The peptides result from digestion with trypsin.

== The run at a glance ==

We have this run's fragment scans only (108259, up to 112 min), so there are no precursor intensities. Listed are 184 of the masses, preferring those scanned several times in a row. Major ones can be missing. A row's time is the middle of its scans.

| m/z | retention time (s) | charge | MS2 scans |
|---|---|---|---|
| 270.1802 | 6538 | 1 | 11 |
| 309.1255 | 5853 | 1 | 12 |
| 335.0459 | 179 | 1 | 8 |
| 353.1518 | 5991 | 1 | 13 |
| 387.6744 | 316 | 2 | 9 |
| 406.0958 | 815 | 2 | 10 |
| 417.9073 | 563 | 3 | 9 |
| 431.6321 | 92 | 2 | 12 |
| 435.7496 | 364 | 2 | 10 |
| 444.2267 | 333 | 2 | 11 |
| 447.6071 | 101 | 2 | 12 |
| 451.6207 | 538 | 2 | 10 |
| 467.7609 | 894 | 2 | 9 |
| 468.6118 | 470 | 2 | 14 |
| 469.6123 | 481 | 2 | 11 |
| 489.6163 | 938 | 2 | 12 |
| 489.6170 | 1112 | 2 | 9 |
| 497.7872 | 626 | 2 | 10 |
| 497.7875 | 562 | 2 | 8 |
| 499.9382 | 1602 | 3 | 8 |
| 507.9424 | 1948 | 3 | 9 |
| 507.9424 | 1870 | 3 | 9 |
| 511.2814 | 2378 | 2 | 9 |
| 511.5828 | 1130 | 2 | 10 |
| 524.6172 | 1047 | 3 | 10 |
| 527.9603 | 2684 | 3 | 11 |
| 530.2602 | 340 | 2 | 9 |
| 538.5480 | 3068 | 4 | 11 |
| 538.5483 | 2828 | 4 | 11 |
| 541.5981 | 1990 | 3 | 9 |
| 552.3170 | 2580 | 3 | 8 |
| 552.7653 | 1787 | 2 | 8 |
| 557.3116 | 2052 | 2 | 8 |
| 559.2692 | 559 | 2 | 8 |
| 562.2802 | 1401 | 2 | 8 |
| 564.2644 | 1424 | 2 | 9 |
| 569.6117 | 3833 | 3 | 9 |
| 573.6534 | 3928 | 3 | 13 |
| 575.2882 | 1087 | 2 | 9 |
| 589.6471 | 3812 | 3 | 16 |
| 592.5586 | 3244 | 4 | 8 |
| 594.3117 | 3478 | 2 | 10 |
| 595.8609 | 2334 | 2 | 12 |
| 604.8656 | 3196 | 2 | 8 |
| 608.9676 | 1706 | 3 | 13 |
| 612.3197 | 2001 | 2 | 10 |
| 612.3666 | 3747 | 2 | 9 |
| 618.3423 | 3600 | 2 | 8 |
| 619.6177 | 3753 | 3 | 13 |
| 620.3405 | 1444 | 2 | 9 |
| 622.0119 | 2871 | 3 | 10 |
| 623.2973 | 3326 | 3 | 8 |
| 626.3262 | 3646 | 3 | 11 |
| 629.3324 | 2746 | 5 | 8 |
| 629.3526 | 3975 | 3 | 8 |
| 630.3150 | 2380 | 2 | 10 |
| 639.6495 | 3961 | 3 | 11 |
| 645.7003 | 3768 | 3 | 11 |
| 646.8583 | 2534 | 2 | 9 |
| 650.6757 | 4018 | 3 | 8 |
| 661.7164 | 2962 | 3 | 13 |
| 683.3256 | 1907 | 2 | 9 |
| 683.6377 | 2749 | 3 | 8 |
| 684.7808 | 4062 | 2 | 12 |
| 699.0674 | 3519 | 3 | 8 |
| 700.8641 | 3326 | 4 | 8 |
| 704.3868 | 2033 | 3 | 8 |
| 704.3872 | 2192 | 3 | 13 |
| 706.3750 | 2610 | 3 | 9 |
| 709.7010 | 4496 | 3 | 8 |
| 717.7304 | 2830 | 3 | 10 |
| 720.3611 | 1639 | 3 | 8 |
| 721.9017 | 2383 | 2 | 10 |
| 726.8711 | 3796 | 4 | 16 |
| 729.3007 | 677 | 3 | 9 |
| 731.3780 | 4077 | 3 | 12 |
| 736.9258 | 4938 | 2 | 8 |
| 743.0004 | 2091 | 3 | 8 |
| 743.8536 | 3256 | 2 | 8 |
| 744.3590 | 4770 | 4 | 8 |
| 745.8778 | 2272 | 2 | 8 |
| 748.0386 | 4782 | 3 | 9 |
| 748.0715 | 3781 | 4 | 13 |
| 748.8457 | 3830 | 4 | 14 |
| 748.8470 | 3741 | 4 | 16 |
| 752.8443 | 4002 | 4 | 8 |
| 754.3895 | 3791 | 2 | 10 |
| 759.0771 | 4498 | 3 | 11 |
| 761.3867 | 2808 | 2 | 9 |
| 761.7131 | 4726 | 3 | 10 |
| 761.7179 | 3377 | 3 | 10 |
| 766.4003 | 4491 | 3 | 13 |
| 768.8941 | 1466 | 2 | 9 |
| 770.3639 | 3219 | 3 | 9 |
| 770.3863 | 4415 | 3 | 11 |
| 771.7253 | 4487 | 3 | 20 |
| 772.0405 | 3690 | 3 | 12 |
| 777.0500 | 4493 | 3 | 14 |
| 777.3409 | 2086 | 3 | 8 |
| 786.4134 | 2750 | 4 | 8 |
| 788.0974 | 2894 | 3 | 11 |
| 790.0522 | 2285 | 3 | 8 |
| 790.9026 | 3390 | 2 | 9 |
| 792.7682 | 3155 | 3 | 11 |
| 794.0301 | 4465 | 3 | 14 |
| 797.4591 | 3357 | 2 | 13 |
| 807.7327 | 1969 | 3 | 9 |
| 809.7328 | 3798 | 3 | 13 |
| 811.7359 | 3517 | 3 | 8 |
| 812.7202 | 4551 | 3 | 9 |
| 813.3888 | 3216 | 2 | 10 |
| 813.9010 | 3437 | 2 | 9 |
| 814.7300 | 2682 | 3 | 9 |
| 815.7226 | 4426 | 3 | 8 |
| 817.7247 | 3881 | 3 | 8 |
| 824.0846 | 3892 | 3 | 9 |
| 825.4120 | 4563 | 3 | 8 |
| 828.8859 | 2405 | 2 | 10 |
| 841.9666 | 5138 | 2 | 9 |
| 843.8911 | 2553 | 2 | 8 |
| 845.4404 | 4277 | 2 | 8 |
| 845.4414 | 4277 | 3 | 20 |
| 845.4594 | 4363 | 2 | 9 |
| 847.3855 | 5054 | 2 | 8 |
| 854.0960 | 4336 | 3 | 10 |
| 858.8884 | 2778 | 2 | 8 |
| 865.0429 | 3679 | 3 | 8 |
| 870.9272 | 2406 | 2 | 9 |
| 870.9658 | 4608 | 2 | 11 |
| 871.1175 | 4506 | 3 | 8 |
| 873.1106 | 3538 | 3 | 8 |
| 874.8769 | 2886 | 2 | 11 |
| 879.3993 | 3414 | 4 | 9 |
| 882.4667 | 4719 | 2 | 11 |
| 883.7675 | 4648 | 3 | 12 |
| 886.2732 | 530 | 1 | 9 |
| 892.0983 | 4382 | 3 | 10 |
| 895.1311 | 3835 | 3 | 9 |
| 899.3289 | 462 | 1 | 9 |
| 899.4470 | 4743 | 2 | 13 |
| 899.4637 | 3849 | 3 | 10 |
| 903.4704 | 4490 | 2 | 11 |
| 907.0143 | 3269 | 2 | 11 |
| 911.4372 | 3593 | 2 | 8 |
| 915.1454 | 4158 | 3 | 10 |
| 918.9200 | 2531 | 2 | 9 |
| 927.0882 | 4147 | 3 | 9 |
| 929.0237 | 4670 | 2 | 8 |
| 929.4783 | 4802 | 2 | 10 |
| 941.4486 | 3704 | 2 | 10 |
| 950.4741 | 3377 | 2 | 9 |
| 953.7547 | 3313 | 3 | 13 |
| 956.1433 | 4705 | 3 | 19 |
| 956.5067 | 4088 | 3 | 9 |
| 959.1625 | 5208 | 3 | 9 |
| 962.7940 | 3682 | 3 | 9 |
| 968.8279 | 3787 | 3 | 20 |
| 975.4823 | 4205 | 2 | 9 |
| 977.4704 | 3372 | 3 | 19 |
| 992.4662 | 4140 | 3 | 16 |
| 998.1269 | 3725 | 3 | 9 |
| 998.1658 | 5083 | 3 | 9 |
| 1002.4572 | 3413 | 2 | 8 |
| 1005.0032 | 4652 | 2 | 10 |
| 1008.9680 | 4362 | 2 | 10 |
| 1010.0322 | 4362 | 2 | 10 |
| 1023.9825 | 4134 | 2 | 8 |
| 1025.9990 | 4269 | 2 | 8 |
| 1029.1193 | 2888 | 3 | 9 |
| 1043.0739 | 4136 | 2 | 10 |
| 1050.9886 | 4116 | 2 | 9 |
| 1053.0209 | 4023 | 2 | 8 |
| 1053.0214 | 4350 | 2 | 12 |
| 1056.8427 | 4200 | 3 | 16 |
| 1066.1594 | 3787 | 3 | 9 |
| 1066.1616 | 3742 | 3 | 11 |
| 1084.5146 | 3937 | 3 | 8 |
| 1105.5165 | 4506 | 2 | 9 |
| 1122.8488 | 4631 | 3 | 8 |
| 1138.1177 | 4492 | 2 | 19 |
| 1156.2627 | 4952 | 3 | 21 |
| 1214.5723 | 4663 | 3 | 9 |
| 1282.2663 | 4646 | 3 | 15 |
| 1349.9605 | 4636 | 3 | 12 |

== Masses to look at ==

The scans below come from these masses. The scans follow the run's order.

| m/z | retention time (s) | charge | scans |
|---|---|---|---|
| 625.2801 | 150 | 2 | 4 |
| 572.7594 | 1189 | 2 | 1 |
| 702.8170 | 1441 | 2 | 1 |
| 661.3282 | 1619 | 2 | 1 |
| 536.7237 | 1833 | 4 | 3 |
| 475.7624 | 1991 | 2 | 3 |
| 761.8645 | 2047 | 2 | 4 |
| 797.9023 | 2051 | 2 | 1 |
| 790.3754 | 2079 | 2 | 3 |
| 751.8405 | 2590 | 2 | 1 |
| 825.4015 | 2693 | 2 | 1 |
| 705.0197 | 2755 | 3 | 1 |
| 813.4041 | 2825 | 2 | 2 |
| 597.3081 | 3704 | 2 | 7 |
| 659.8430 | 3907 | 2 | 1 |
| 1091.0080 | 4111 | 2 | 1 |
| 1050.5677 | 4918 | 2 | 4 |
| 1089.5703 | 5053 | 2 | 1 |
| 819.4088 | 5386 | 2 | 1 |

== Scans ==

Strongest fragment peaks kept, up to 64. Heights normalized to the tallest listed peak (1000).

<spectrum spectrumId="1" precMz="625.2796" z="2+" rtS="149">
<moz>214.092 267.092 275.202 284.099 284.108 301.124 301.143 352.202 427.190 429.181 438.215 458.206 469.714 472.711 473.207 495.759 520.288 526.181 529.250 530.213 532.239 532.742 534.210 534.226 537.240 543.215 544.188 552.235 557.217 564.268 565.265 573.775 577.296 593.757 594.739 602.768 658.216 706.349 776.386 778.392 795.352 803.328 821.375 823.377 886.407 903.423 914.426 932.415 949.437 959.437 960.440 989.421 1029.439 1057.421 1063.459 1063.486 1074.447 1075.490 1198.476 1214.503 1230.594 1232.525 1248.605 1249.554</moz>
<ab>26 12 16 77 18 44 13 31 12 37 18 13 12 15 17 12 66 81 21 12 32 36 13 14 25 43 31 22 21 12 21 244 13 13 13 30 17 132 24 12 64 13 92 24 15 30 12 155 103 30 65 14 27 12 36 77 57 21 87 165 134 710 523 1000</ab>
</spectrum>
Labelled peaks: y2+ at 275.202, b2-NH3+ at 284.099, b2+ at 301.124, b3+ at 429.181, y4+ at 520.288, y9++ at 532.239, y9++ M+1 at 532.742, b9-H2O++ at 543.215, b9++ at 552.235, y6+ at 706.349, y7+ at 821.375, y8-NH3+ at 932.415, y8+ at 949.437, y9+ at 1063.486, parent+ at 1249.554
Proposed peptide: WNQDGENMKK, secure, 99%

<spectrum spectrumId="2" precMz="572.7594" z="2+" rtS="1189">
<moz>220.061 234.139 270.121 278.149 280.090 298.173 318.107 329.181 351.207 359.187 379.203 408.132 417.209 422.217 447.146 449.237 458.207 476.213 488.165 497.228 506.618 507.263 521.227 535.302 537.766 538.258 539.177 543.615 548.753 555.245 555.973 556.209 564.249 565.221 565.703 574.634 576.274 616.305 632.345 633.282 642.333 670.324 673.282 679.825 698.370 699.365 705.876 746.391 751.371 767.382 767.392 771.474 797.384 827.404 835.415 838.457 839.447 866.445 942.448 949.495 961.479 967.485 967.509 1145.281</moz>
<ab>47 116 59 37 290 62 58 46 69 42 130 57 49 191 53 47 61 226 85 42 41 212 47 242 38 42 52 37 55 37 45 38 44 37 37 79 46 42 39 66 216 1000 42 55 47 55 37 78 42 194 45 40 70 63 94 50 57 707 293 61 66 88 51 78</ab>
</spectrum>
Labelled peaks: y2+ at 234.139, b3+ at 318.107, y4+ at 422.217, b4+ at 447.146, y5+ at 535.302, parent-NH3++ at 564.249, y6+ at 698.370, y7+ at 827.404, y8+ at 942.448
Proposed peptide: AMDEYLSTKS, secure, 99%

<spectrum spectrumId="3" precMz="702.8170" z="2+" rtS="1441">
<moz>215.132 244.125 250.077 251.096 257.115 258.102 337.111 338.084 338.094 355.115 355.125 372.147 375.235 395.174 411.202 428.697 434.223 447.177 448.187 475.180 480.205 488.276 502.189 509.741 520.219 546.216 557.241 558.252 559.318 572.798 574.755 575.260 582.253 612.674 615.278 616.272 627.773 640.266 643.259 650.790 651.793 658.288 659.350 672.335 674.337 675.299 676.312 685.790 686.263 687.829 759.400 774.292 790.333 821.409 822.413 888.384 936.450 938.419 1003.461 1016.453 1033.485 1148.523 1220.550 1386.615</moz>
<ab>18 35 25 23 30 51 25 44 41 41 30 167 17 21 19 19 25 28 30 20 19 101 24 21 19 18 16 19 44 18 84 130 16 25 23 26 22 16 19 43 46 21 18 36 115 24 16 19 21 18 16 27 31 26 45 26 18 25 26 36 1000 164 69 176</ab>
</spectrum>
Labelled peaks: b4-NH3+ at 355.125, b4+ at 372.147, y7++ at 411.202, DPDF internal at 475.180, y4+ at 488.276, PDFDA internal at 546.216, y5+ at 559.318, y10++ at 574.755, y6+ at 674.337, y7+ at 821.409, y8+ at 936.450, y9-NH3+ at 1016.453, y9+ at 1033.485, y10+ at 1148.523
Proposed peptide: NAADPDFDANNIK, secure, 99%

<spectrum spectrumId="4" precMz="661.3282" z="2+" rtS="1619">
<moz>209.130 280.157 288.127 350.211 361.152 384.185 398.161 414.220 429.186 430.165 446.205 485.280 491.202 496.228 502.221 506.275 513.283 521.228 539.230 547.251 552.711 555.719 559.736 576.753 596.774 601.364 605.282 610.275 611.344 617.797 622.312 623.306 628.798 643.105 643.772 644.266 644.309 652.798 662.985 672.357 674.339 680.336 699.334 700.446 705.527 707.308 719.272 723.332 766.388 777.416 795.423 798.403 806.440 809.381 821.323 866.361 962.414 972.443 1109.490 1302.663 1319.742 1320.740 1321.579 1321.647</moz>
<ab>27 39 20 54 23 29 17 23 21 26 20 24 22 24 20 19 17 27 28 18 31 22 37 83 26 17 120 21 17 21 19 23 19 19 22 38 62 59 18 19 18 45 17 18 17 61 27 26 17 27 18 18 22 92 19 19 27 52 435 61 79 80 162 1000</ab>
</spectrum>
Labelled peaks: b3+ at 350.211, b4+ at 513.283, y5+ at 623.306, y6+ at 680.336, b6+ at 699.334, b7+ at 798.403, y7+ at 809.381, y8+ at 972.443, y9+ at 1109.490, parent+ at 1321.647
Proposed peptide: LVHYEGVFSDR, secure, 99%

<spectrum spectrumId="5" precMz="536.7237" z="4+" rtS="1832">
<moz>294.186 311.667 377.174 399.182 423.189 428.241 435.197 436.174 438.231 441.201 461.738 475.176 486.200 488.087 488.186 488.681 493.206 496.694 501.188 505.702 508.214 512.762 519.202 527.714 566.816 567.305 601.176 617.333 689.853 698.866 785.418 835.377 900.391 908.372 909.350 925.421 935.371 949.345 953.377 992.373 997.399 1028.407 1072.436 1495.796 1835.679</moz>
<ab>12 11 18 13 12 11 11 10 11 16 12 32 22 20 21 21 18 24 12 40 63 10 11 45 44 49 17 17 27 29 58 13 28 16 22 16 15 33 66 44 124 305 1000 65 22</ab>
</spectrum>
Labelled peaks: b7++ at 399.182, b9++ at 486.200, y8++ at 493.206, y9-H2O++ at 527.714, b9-H2O+ at 953.377, b10+ at 1072.436
Proposed peptide: RYSTDSSSSTSC(+57.02)YSPESSR, uncertain, 60%

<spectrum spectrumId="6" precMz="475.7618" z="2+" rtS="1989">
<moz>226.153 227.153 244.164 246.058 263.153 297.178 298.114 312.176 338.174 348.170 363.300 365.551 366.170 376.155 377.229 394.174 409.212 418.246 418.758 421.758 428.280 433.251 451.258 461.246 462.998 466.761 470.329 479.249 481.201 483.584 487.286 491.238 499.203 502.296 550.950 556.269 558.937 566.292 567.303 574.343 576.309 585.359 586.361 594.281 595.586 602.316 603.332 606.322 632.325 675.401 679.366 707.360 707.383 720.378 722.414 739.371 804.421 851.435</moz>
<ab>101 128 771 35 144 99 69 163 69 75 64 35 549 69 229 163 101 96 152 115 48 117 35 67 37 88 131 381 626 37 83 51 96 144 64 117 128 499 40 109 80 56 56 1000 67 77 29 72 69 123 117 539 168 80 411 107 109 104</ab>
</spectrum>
Labelled peaks: y2-H2O+ at 226.153, y4-NH3++ at 227.153, y2+ at 244.164, a3+ at 338.174, b3-H2O+ at 348.170, b3+ at 366.170, y7++ at 418.246, parent-H2O++ at 466.761, y4+ at 470.329, b4+ at 481.201, a5+ at 566.292, y5+ at 585.359, b5+ at 594.281, b6+ at 707.360, y6+ at 722.414, b7+ at 804.421
Proposed peptide: DIHDLIPK, secure, 99%

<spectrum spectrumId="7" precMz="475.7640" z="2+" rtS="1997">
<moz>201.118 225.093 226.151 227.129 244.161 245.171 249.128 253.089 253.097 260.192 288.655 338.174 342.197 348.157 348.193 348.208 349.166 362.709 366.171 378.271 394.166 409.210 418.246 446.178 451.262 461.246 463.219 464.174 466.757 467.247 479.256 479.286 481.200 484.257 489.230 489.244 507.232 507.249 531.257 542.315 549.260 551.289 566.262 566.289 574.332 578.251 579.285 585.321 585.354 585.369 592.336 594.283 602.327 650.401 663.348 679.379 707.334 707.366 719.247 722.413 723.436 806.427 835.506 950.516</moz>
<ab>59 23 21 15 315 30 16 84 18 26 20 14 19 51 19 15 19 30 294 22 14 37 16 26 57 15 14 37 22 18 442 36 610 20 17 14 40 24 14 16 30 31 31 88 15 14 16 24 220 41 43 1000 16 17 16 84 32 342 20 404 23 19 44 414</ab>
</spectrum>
Same precursor as scan 6 and at about the same time. Recurring here: that scan's b3+, b4+, b5+, b6+, y2+, y5+, y6+ and y7++.
Labelled peaks: a2+ at 201.118, y2-H2O+ at 226.151, y2+ at 244.161, HD internal at 253.089, a3+ at 338.174, DLI internal at 342.197, b3+ at 366.171, y7++ at 418.246, parent-H2O++ at 466.757, parent-NH3++ at 467.247, IHDL internal at 479.256, b4+ at 481.200, a5+ at 566.289, y5+ at 585.354, b5+ at 594.283, b6+ at 707.366, y6+ at 722.413, y7+ at 835.506, parent+ at 950.516
Proposed peptide: DIHDLIPK, secure, 99%

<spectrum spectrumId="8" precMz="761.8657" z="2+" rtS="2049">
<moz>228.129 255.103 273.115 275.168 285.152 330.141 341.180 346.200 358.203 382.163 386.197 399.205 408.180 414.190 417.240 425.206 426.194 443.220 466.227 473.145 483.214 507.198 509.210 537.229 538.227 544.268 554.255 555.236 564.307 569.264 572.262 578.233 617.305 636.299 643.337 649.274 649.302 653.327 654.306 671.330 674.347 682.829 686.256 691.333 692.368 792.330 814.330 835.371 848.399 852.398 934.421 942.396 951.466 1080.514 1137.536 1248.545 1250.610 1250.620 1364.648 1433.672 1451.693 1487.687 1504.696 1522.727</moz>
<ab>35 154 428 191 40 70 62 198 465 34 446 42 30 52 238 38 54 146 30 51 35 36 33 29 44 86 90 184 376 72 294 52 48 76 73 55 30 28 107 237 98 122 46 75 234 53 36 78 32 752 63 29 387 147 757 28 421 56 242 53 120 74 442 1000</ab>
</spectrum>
Labelled peaks: b3-H2O+ at 255.103, b3+ at 273.115, y3+ at 275.168, NIG internal at 285.152, y4+ at 346.200, a4+ at 358.203, b4+ at 386.197, y5+ at 417.240, b5-H2O+ at 425.206, b5-NH3+ at 426.194, b5+ at 443.220, C(+57.02)QFA internal at 507.198, a6+ at 544.268, b6-H2O+ at 554.255, b6-NH3+ at 555.236, y6+ at 564.307, y11++ at 569.264, b6+ at 572.262, y12-NH3++ at 617.305, a7+ at 643.337, b7-H2O+ at 653.327, b7-NH3+ at 654.306, b7+ at 671.330, y13++ at 682.829, y7+ at 692.368, b8-NH3+ at 814.330, y8-NH3+ at 835.371, y8+ at 852.398, y9-NH3+ at 934.421, b9-NH3+ at 942.396, y9+ at 951.466, y10+ at 1080.514, y11+ at 1137.536, b12+ at 1248.545, y12+ at 1250.620, y13+ at 1364.648, y14-H2O+ at 1433.672, y14+ at 1451.693, parent+ at 1522.727
Proposed peptide: ASNIGEVC(+57.02)QFAAAGK, secure, 99%

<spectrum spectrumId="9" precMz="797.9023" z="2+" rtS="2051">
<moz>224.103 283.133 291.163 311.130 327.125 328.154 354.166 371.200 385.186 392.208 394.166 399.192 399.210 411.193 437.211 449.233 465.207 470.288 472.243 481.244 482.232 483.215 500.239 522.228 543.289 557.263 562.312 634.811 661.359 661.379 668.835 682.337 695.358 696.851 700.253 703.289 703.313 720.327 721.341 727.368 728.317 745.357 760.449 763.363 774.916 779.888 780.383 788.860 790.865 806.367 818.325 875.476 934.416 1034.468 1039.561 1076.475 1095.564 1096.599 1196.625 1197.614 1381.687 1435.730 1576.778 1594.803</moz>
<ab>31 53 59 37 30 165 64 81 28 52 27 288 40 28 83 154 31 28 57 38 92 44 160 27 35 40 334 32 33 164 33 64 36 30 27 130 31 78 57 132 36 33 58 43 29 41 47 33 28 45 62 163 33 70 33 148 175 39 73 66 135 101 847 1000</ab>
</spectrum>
Labelled peaks: y3+ at 291.163, b4-NH3+ at 311.130, b4+ at 328.154, a5+ at 371.200, y4+ at 392.208, b5+ at 399.192, y5+ at 449.233, b6-H2O+ at 482.232, b6-NH3+ at 483.215, b6+ at 500.239, b7+ at 557.263, y6+ at 562.312, y7+ at 661.379, y14-H2O++ at 682.337, b8-NH3+ at 703.313, b8+ at 720.327, y8+ at 760.449, b9-NH3+ at 818.325, y9+ at 875.476, b10+ at 934.416, y11+ at 1095.564, y12+ at 1196.625, y14+ at 1381.687
Proposed peptide: AAANATGYDVVLGTGSK, secure, 99%

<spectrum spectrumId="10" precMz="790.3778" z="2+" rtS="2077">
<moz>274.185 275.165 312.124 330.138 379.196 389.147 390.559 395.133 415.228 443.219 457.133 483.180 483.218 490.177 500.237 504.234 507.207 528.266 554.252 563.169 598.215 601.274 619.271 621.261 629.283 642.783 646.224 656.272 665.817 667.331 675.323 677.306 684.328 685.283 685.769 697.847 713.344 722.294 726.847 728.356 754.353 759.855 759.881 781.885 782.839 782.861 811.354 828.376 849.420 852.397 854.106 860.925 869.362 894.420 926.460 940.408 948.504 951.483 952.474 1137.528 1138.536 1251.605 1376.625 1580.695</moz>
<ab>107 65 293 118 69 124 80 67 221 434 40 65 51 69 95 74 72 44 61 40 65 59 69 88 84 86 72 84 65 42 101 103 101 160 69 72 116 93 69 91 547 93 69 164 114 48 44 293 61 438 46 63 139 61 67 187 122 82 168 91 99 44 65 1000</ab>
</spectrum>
Labelled peaks: y3+ at 275.165, b3-H2O+ at 312.124, b3+ at 330.138, EVC(+57.02) internal at 389.147, a4+ at 415.228, b4+ at 443.219, b5-NH3+ at 483.218, b5+ at 500.237, b6+ at 629.283, b7+ at 728.356, y8+ at 852.397, y9+ at 951.483, y11+ at 1137.528, y11+ M+1 at 1138.536, b13+ at 1376.625
Proposed peptide: (+57.02)-ASNIGEVC(+57.02)QFAAAGK, uncertain, 40%

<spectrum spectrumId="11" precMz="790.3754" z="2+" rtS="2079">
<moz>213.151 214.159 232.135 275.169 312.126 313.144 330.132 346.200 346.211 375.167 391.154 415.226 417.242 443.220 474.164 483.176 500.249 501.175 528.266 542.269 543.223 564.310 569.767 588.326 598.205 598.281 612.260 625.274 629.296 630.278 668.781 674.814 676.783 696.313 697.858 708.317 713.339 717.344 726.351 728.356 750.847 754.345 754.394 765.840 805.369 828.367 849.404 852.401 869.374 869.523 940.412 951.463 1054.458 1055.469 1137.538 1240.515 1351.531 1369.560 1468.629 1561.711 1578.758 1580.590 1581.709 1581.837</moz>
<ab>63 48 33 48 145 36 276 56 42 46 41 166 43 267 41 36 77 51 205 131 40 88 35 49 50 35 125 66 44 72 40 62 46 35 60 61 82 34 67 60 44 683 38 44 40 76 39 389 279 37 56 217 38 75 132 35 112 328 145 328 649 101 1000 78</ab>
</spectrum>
Relative to scan 8, this peptide measures about 57.02 Da heavier. The peaks in common include that scan's y3+, y5+, y6+, y8+, y9+ and y11+. Moved by the same mass: that scan's b4+ to 443.220, b5+ to 500.249, b6+ to 629.296, b7+ to 728.356.
Labelled peaks: y3+ at 275.169, b3-H2O+ at 312.126, y4+ at 346.211, a4+ at 415.226, y5+ at 417.242, b4+ at 443.220, b5+ at 500.249, y6+ at 564.310, b6-NH3+ at 612.260, b6+ at 629.296, y14-H2O++ at 717.344, y14++ at 726.351, b7+ at 728.356, y8+ at 852.401, y9+ at 951.463, y11+ at 1137.538
Proposed peptide: (+57.02)-ASNIGEVC(+57.02)QFAAAGK, probable, 85%

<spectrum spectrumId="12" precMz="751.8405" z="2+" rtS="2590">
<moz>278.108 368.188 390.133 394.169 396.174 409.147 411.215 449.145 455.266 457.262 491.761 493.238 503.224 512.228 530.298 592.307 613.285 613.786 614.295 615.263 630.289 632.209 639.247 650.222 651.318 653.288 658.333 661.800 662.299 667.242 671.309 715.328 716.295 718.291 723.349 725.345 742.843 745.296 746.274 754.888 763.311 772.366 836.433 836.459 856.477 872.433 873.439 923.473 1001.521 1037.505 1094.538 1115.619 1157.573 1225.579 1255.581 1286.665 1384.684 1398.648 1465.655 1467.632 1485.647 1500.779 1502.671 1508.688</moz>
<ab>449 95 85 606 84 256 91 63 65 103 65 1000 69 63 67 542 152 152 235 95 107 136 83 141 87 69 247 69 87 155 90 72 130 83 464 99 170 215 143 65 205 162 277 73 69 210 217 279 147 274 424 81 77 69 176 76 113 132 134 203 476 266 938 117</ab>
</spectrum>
Labelled peaks: b2+ at 278.108, y3+ at 394.169, b3+ at 409.147, b4-NH3+ at 449.145, y4+ at 493.238, y5+ at 592.307, y11++ at 613.285, y11++ M+1 at 613.786, a6+ at 639.247, b6-NH3+ at 650.222, y12-NH3++ at 661.800, y12-NH3++ M+1 at 662.299, b6+ at 667.242, y6+ at 723.349, parent-H2O++ at 742.843, b7-NH3+ at 763.311, y7+ at 836.433, y8+ at 923.473, y9+ at 1037.505, y10+ at 1094.538, y11+ at 1225.579, parent+ at 1502.671
Proposed peptide: YNMGNSLMVVC(+57.02)SK, secure, 99%

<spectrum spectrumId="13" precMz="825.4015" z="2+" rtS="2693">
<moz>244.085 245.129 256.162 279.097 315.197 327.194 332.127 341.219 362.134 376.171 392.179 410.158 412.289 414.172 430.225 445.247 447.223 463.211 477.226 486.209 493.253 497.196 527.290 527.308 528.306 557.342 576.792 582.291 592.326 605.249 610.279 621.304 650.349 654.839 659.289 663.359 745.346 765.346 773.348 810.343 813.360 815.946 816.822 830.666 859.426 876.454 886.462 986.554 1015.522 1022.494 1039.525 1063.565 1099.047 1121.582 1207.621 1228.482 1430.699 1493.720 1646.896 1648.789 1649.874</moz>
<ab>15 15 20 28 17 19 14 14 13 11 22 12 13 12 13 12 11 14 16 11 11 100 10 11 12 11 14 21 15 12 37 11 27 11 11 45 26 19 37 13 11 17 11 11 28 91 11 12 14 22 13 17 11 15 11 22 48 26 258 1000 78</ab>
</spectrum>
Labelled peaks: y7-NH3++ at 430.225, b4+ at 497.196, a5+ at 582.291, b5+ at 610.279, y5+ at 650.349, b6+ at 773.348, y7-NH3+ at 859.426, y7+ at 876.454, y8-NH3+ at 1022.494, y8+ at 1039.525, y11+ at 1430.699, parent+ at 1648.789
Proposed peptide: AFYDIYPEKFNNK via the M+1 peak, favoured, 75%

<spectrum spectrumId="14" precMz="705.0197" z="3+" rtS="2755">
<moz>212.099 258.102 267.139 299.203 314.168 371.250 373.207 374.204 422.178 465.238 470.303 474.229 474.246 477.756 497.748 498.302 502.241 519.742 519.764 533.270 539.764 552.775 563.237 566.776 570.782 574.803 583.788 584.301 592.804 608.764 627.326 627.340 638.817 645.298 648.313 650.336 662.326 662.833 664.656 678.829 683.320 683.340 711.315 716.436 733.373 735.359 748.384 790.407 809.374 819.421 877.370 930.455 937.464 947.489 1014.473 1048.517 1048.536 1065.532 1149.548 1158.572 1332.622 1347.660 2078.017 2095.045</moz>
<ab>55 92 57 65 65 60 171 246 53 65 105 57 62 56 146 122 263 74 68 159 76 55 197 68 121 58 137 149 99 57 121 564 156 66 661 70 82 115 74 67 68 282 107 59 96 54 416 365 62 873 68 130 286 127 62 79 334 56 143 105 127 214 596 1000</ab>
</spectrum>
Labelled peaks: b3+ at 299.203, y3+ at 373.207, y8-H2O++ at 465.238, a6+ at 470.303, y8++ at 474.246, b6+ at 498.302, y4+ at 502.241, b10++ at 533.270, b11++ at 583.788, b7+ at 627.340, b12-H2O++ at 638.817, y11++ at 662.326, y11++ M+1 at 662.833, b13++ at 683.340, y12-NH3++ at 735.359, y6+ at 748.384, b8+ at 790.407, y7+ at 819.421, y8-NH3+ at 930.455, b9+ at 937.464, y8+ at 947.489, b10-NH3+ at 1048.517, y9+ at 1048.536, b10+ at 1065.532, b11-NH3+ at 1149.548, y10-H2O+ at 1158.572, b13-H2O+ at 1347.660
Proposed peptide: KVAAGAEYFQTQAVFEPEK, secure, 99%

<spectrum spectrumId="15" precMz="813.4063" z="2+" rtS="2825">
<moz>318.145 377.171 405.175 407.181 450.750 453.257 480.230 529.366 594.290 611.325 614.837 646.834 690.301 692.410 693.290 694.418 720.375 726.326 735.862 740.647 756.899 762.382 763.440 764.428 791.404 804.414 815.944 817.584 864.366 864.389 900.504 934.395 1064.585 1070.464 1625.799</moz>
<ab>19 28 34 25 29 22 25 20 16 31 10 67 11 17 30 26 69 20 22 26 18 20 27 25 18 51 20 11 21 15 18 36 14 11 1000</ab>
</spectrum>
Labelled peaks: b4+ at 405.175, y7++ at 450.750, y10++ at 611.325, y11++ at 646.834, y5+ at 692.410, y12++ at 720.375, y6+ at 763.440, parent-H2O++ at 804.414, y7+ at 900.504, b9+ at 934.395, parent+ at 1625.799
Proposed peptide: DAFATGYHAYLLQR, probable, 90%

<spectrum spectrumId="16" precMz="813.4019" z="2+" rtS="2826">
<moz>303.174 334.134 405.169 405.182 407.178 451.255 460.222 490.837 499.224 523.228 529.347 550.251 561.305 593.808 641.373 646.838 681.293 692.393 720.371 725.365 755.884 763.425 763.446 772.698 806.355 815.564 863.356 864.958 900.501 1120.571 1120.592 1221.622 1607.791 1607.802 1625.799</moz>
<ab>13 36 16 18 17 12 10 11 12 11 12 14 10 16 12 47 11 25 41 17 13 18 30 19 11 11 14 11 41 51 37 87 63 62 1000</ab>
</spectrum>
Same precursor as scan 15 and at about the same time. Recurring here: that scan's b4+, y6+, y7+, y11++ and y12++.
Labelled peaks: y2+ at 303.174, b3+ at 334.134, b4+ at 405.182, y4+ at 529.347, y11++ at 646.838, y12++ at 720.371, y13++ at 755.884, y6+ at 763.446, b8+ at 863.356, y7+ at 900.501, y9+ at 1120.592, y10+ at 1221.622, parent+ at 1625.799
Proposed peptide: DAFATGYHAYLLQR, secure, 99%

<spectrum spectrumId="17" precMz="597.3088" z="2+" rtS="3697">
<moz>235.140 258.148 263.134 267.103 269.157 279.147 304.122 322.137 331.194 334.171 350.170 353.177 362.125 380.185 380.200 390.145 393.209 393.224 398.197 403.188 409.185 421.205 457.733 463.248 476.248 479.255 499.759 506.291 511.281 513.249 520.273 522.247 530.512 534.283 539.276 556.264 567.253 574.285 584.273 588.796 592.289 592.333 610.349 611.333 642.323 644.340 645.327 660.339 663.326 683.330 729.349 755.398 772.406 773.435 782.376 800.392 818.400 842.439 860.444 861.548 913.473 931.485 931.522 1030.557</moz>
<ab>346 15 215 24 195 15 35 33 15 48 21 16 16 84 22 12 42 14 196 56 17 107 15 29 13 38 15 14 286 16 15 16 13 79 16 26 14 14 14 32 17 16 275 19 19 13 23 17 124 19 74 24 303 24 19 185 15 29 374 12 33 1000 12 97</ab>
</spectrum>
Labelled peaks: a2+ at 235.140, b2+ at 263.134, EH internal at 267.103, y2+ at 269.157, ASY internal at 322.137, b3+ at 334.171, SYV internal at 350.170, y3-H2O+ at 380.185, a4+ at 393.209, y3+ at 398.197, b4-H2O+ at 403.188, b4+ at 421.205, SYVL internal at 463.248, VLEH internal at 479.255, y4+ at 511.281, b5+ at 584.273, parent-NH3++ at 588.796, y5-H2O+ at 592.333, y5+ at 610.349, b6+ at 683.330, y6-H2O+ at 755.398, y7-H2O+ at 842.439, y7+ at 860.444, y8-H2O+ at 913.473, y8+ at 931.485, y9+ at 1030.557
Proposed peptide: YVASYVLEHL, secure, 99%

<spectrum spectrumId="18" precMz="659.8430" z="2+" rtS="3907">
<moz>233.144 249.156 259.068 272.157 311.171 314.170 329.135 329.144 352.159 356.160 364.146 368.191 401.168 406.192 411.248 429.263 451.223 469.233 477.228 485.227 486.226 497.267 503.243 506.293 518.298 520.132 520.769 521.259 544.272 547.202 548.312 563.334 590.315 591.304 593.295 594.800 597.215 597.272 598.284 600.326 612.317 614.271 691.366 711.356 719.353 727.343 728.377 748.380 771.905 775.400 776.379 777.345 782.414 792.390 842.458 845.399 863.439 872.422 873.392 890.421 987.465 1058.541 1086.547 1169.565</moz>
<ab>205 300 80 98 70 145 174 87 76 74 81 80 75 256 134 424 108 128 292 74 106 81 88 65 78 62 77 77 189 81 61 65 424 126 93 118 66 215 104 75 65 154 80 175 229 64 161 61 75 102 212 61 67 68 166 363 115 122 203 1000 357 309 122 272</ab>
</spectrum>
Labelled peaks: y2+ at 233.144, a2+ at 249.156, EAL internal at 314.170, YEA internal at 364.146, GNPV internal at 368.191, b3+ at 406.192, y4-H2O+ at 411.248, y4+ at 429.263, b4+ at 477.228, b5+ at 590.315, y6+ at 600.326, y7-H2O+ at 711.356, b6+ at 719.353, a7+ at 748.380, b7+ at 776.379, y8+ at 842.458, b8-H2O+ at 872.422, b8-NH3+ at 873.392, b8+ at 890.421, b9+ at 987.465, a10+ at 1058.541, b10+ at 1086.547, b11-H2O+ at 1169.565
Proposed peptide: LYEALEGNPVTI, secure, 99%

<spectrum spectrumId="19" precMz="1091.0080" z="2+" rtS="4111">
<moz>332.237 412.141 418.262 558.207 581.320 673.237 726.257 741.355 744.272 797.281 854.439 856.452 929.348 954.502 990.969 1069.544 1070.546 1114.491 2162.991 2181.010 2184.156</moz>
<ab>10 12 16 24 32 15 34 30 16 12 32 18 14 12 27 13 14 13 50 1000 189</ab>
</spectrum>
Labelled peaks: b5-NH3+ at 412.141, y4+ at 418.262, b6+ at 558.207, y5+ at 581.320, b7+ at 673.237, b8-H2O+ at 726.257, y6+ at 741.355, b8+ at 744.272, y7+ at 854.439, b10+ at 929.348, y19++ at 990.969
Proposed peptide: AEGGNEDAANAIDVLC(+57.02)YSIAK, probable, 90%

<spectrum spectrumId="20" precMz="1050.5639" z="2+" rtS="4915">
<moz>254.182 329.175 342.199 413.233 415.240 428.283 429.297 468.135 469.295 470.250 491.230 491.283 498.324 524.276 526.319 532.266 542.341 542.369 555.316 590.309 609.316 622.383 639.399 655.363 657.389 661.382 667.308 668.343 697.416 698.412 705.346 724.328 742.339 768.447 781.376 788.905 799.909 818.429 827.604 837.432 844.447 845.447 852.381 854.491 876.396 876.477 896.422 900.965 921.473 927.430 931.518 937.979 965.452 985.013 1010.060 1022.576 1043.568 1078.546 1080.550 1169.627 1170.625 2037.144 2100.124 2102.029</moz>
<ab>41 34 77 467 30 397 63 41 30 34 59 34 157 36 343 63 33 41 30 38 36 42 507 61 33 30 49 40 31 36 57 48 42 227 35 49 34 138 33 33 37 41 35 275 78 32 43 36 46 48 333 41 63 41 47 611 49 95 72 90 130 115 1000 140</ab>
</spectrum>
Labelled peaks: b3+ at 342.199, b4+ at 413.233, y4+ at 428.283, a5+ at 498.324, b5+ at 526.319, b6+ at 639.399, b7+ at 768.447, y15++ at 844.447, y8+ at 854.491, b8+ at 931.518, y18-H2O++ at 985.013, y10+ at 1022.576, b9+ at 1078.546, y11+ at 1169.627, y11+ M+1 at 1170.625, parent+ at 2100.124
Proposed peptide: LLDAILEYM(+15.99)PAPTDIPAIK, secure, 99%

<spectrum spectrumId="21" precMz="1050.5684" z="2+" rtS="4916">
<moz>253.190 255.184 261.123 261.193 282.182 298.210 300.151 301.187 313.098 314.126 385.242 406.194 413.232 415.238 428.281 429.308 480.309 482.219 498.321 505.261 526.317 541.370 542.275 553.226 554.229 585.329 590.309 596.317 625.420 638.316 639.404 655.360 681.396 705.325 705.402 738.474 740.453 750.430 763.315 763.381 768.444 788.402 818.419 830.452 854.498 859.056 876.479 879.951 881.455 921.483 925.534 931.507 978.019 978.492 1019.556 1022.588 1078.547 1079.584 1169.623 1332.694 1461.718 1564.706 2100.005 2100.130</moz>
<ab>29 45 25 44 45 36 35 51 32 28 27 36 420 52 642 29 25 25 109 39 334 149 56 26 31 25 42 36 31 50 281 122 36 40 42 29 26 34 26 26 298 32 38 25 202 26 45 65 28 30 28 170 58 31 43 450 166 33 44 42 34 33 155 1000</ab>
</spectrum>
The same precursor as scan 20 and at about the same time. The peaks in common include that scan's b6+, b7+, b8+, b9+, y4+, y8+, y10+ and y11+.
Labelled peaks: IPA internal at 282.182, AIL internal at 298.210, a4+ at 385.242, LEY internal at 406.194, b4+ at 413.232, y4+ at 428.281, b5+ at 526.317, y5+ at 541.370, b6+ at 639.404, a7+ at 740.453, b7-H2O+ at 750.430, b7+ at 768.444, y8+ at 854.498, y9+ at 925.534, b8+ at 931.507, y10+ at 1022.588, b9+ at 1078.547, y11+ at 1169.623, y12+ at 1332.694, y13+ at 1461.718, parent+ at 2100.130
Proposed peptide: LLDAILEYM(+15.99)PAPTDIPAIK, secure, 98%

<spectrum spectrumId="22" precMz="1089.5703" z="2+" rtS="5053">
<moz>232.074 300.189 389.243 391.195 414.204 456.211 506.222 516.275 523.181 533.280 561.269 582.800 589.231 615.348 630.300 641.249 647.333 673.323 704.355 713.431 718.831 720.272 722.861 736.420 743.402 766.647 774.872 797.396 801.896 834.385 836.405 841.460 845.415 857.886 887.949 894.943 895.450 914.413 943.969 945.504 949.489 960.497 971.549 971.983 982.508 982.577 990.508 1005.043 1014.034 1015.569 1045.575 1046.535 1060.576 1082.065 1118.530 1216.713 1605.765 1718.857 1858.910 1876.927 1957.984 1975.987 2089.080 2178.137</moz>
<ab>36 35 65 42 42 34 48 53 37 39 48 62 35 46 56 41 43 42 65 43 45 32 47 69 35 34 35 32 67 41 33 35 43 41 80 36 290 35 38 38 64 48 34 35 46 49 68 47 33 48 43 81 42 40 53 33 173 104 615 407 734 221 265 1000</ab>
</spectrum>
Labelled peaks: SVL internal at 300.189, GAVY internal at 391.195, y7+ at 736.420, y15-H2O++ at 743.402, b17++ at 895.450, b10+ at 1118.530, b15+ at 1605.765, b16+ at 1718.857, b18-H2O+ at 1858.910, b18+ at 1876.927, b19-H2O+ at 1957.984, b19+ at 1975.987, b20+ at 2089.080, parent+ at 2178.137
Proposed peptide: AVWGFNGTERPGAVYLASVLA, probable, 90%

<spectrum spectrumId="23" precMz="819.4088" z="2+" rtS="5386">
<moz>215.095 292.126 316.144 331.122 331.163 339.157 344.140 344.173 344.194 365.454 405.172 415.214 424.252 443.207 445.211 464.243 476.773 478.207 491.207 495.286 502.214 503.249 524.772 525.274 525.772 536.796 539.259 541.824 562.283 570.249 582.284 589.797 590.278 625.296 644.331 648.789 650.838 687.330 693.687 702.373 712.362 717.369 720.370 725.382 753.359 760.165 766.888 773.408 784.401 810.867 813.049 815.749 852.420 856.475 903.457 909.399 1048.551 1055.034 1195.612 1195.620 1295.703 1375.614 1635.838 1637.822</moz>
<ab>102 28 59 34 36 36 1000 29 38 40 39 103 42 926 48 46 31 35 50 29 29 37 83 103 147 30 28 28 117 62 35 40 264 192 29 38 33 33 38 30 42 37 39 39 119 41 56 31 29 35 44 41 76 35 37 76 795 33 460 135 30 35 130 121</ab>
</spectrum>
Labelled peaks: a3+ at 316.144, b3+ at 344.140, VFP internal at 344.194, a4+ at 415.214, PVVQ internal at 424.252, b4+ at 443.207, QAMF internal at 478.207, PVVQA internal at 495.286, y9++ at 524.772, y9++ M+1 at 525.274, a5+ at 562.283, y10-NH3++ at 589.797, b5+ at 590.278, y5+ at 625.296, b6+ at 687.330, y12++ at 712.362, y6+ at 753.359, y7+ at 852.420, y9+ at 1048.551, y10+ at 1195.620
Proposed peptide: DVEVFPVVQAMFEK, secure, 99%

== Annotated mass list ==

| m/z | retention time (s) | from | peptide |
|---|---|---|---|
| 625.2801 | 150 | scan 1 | WNQDGENMKK |
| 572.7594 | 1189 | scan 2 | AMDEYLSTKS |
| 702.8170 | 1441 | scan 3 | NAADPDFDANNIK |
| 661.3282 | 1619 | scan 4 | LVHYEGVFSDR |
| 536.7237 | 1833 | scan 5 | RYSTDSSSSTSC(+57.02)YSPESSR (uncertain) |
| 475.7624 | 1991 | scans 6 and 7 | DIHDLIPK |
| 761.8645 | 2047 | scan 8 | ASNIGEVC(+57.02)QFAAAGK |
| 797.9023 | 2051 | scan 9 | AAANATGYDVVLGTGSK |
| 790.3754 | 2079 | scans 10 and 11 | (+57.02)-ASNIGEVC(+57.02)QFAAAGK |
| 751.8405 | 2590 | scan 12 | YNMGNSLMVVC(+57.02)SK |
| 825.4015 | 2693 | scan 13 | AFYDIYPEKFNNK via the M+1 peak (uncertain) |
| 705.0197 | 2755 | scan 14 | KVAAGAEYFQTQAVFEPEK |
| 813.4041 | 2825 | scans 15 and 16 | DAFATGYHAYLLQR |
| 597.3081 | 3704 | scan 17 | YVASYVLEHL |
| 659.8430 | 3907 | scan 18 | LYEALEGNPVTI |
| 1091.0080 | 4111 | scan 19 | AEGGNEDAANAIDVLC(+57.02)YSIAK |
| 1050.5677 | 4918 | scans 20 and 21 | LLDAILEYM(+15.99)PAPTDIPAIK |
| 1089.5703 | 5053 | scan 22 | AVWGFNGTERPGAVYLASVLA |
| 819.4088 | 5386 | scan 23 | DVEVFPVVQAMFEK |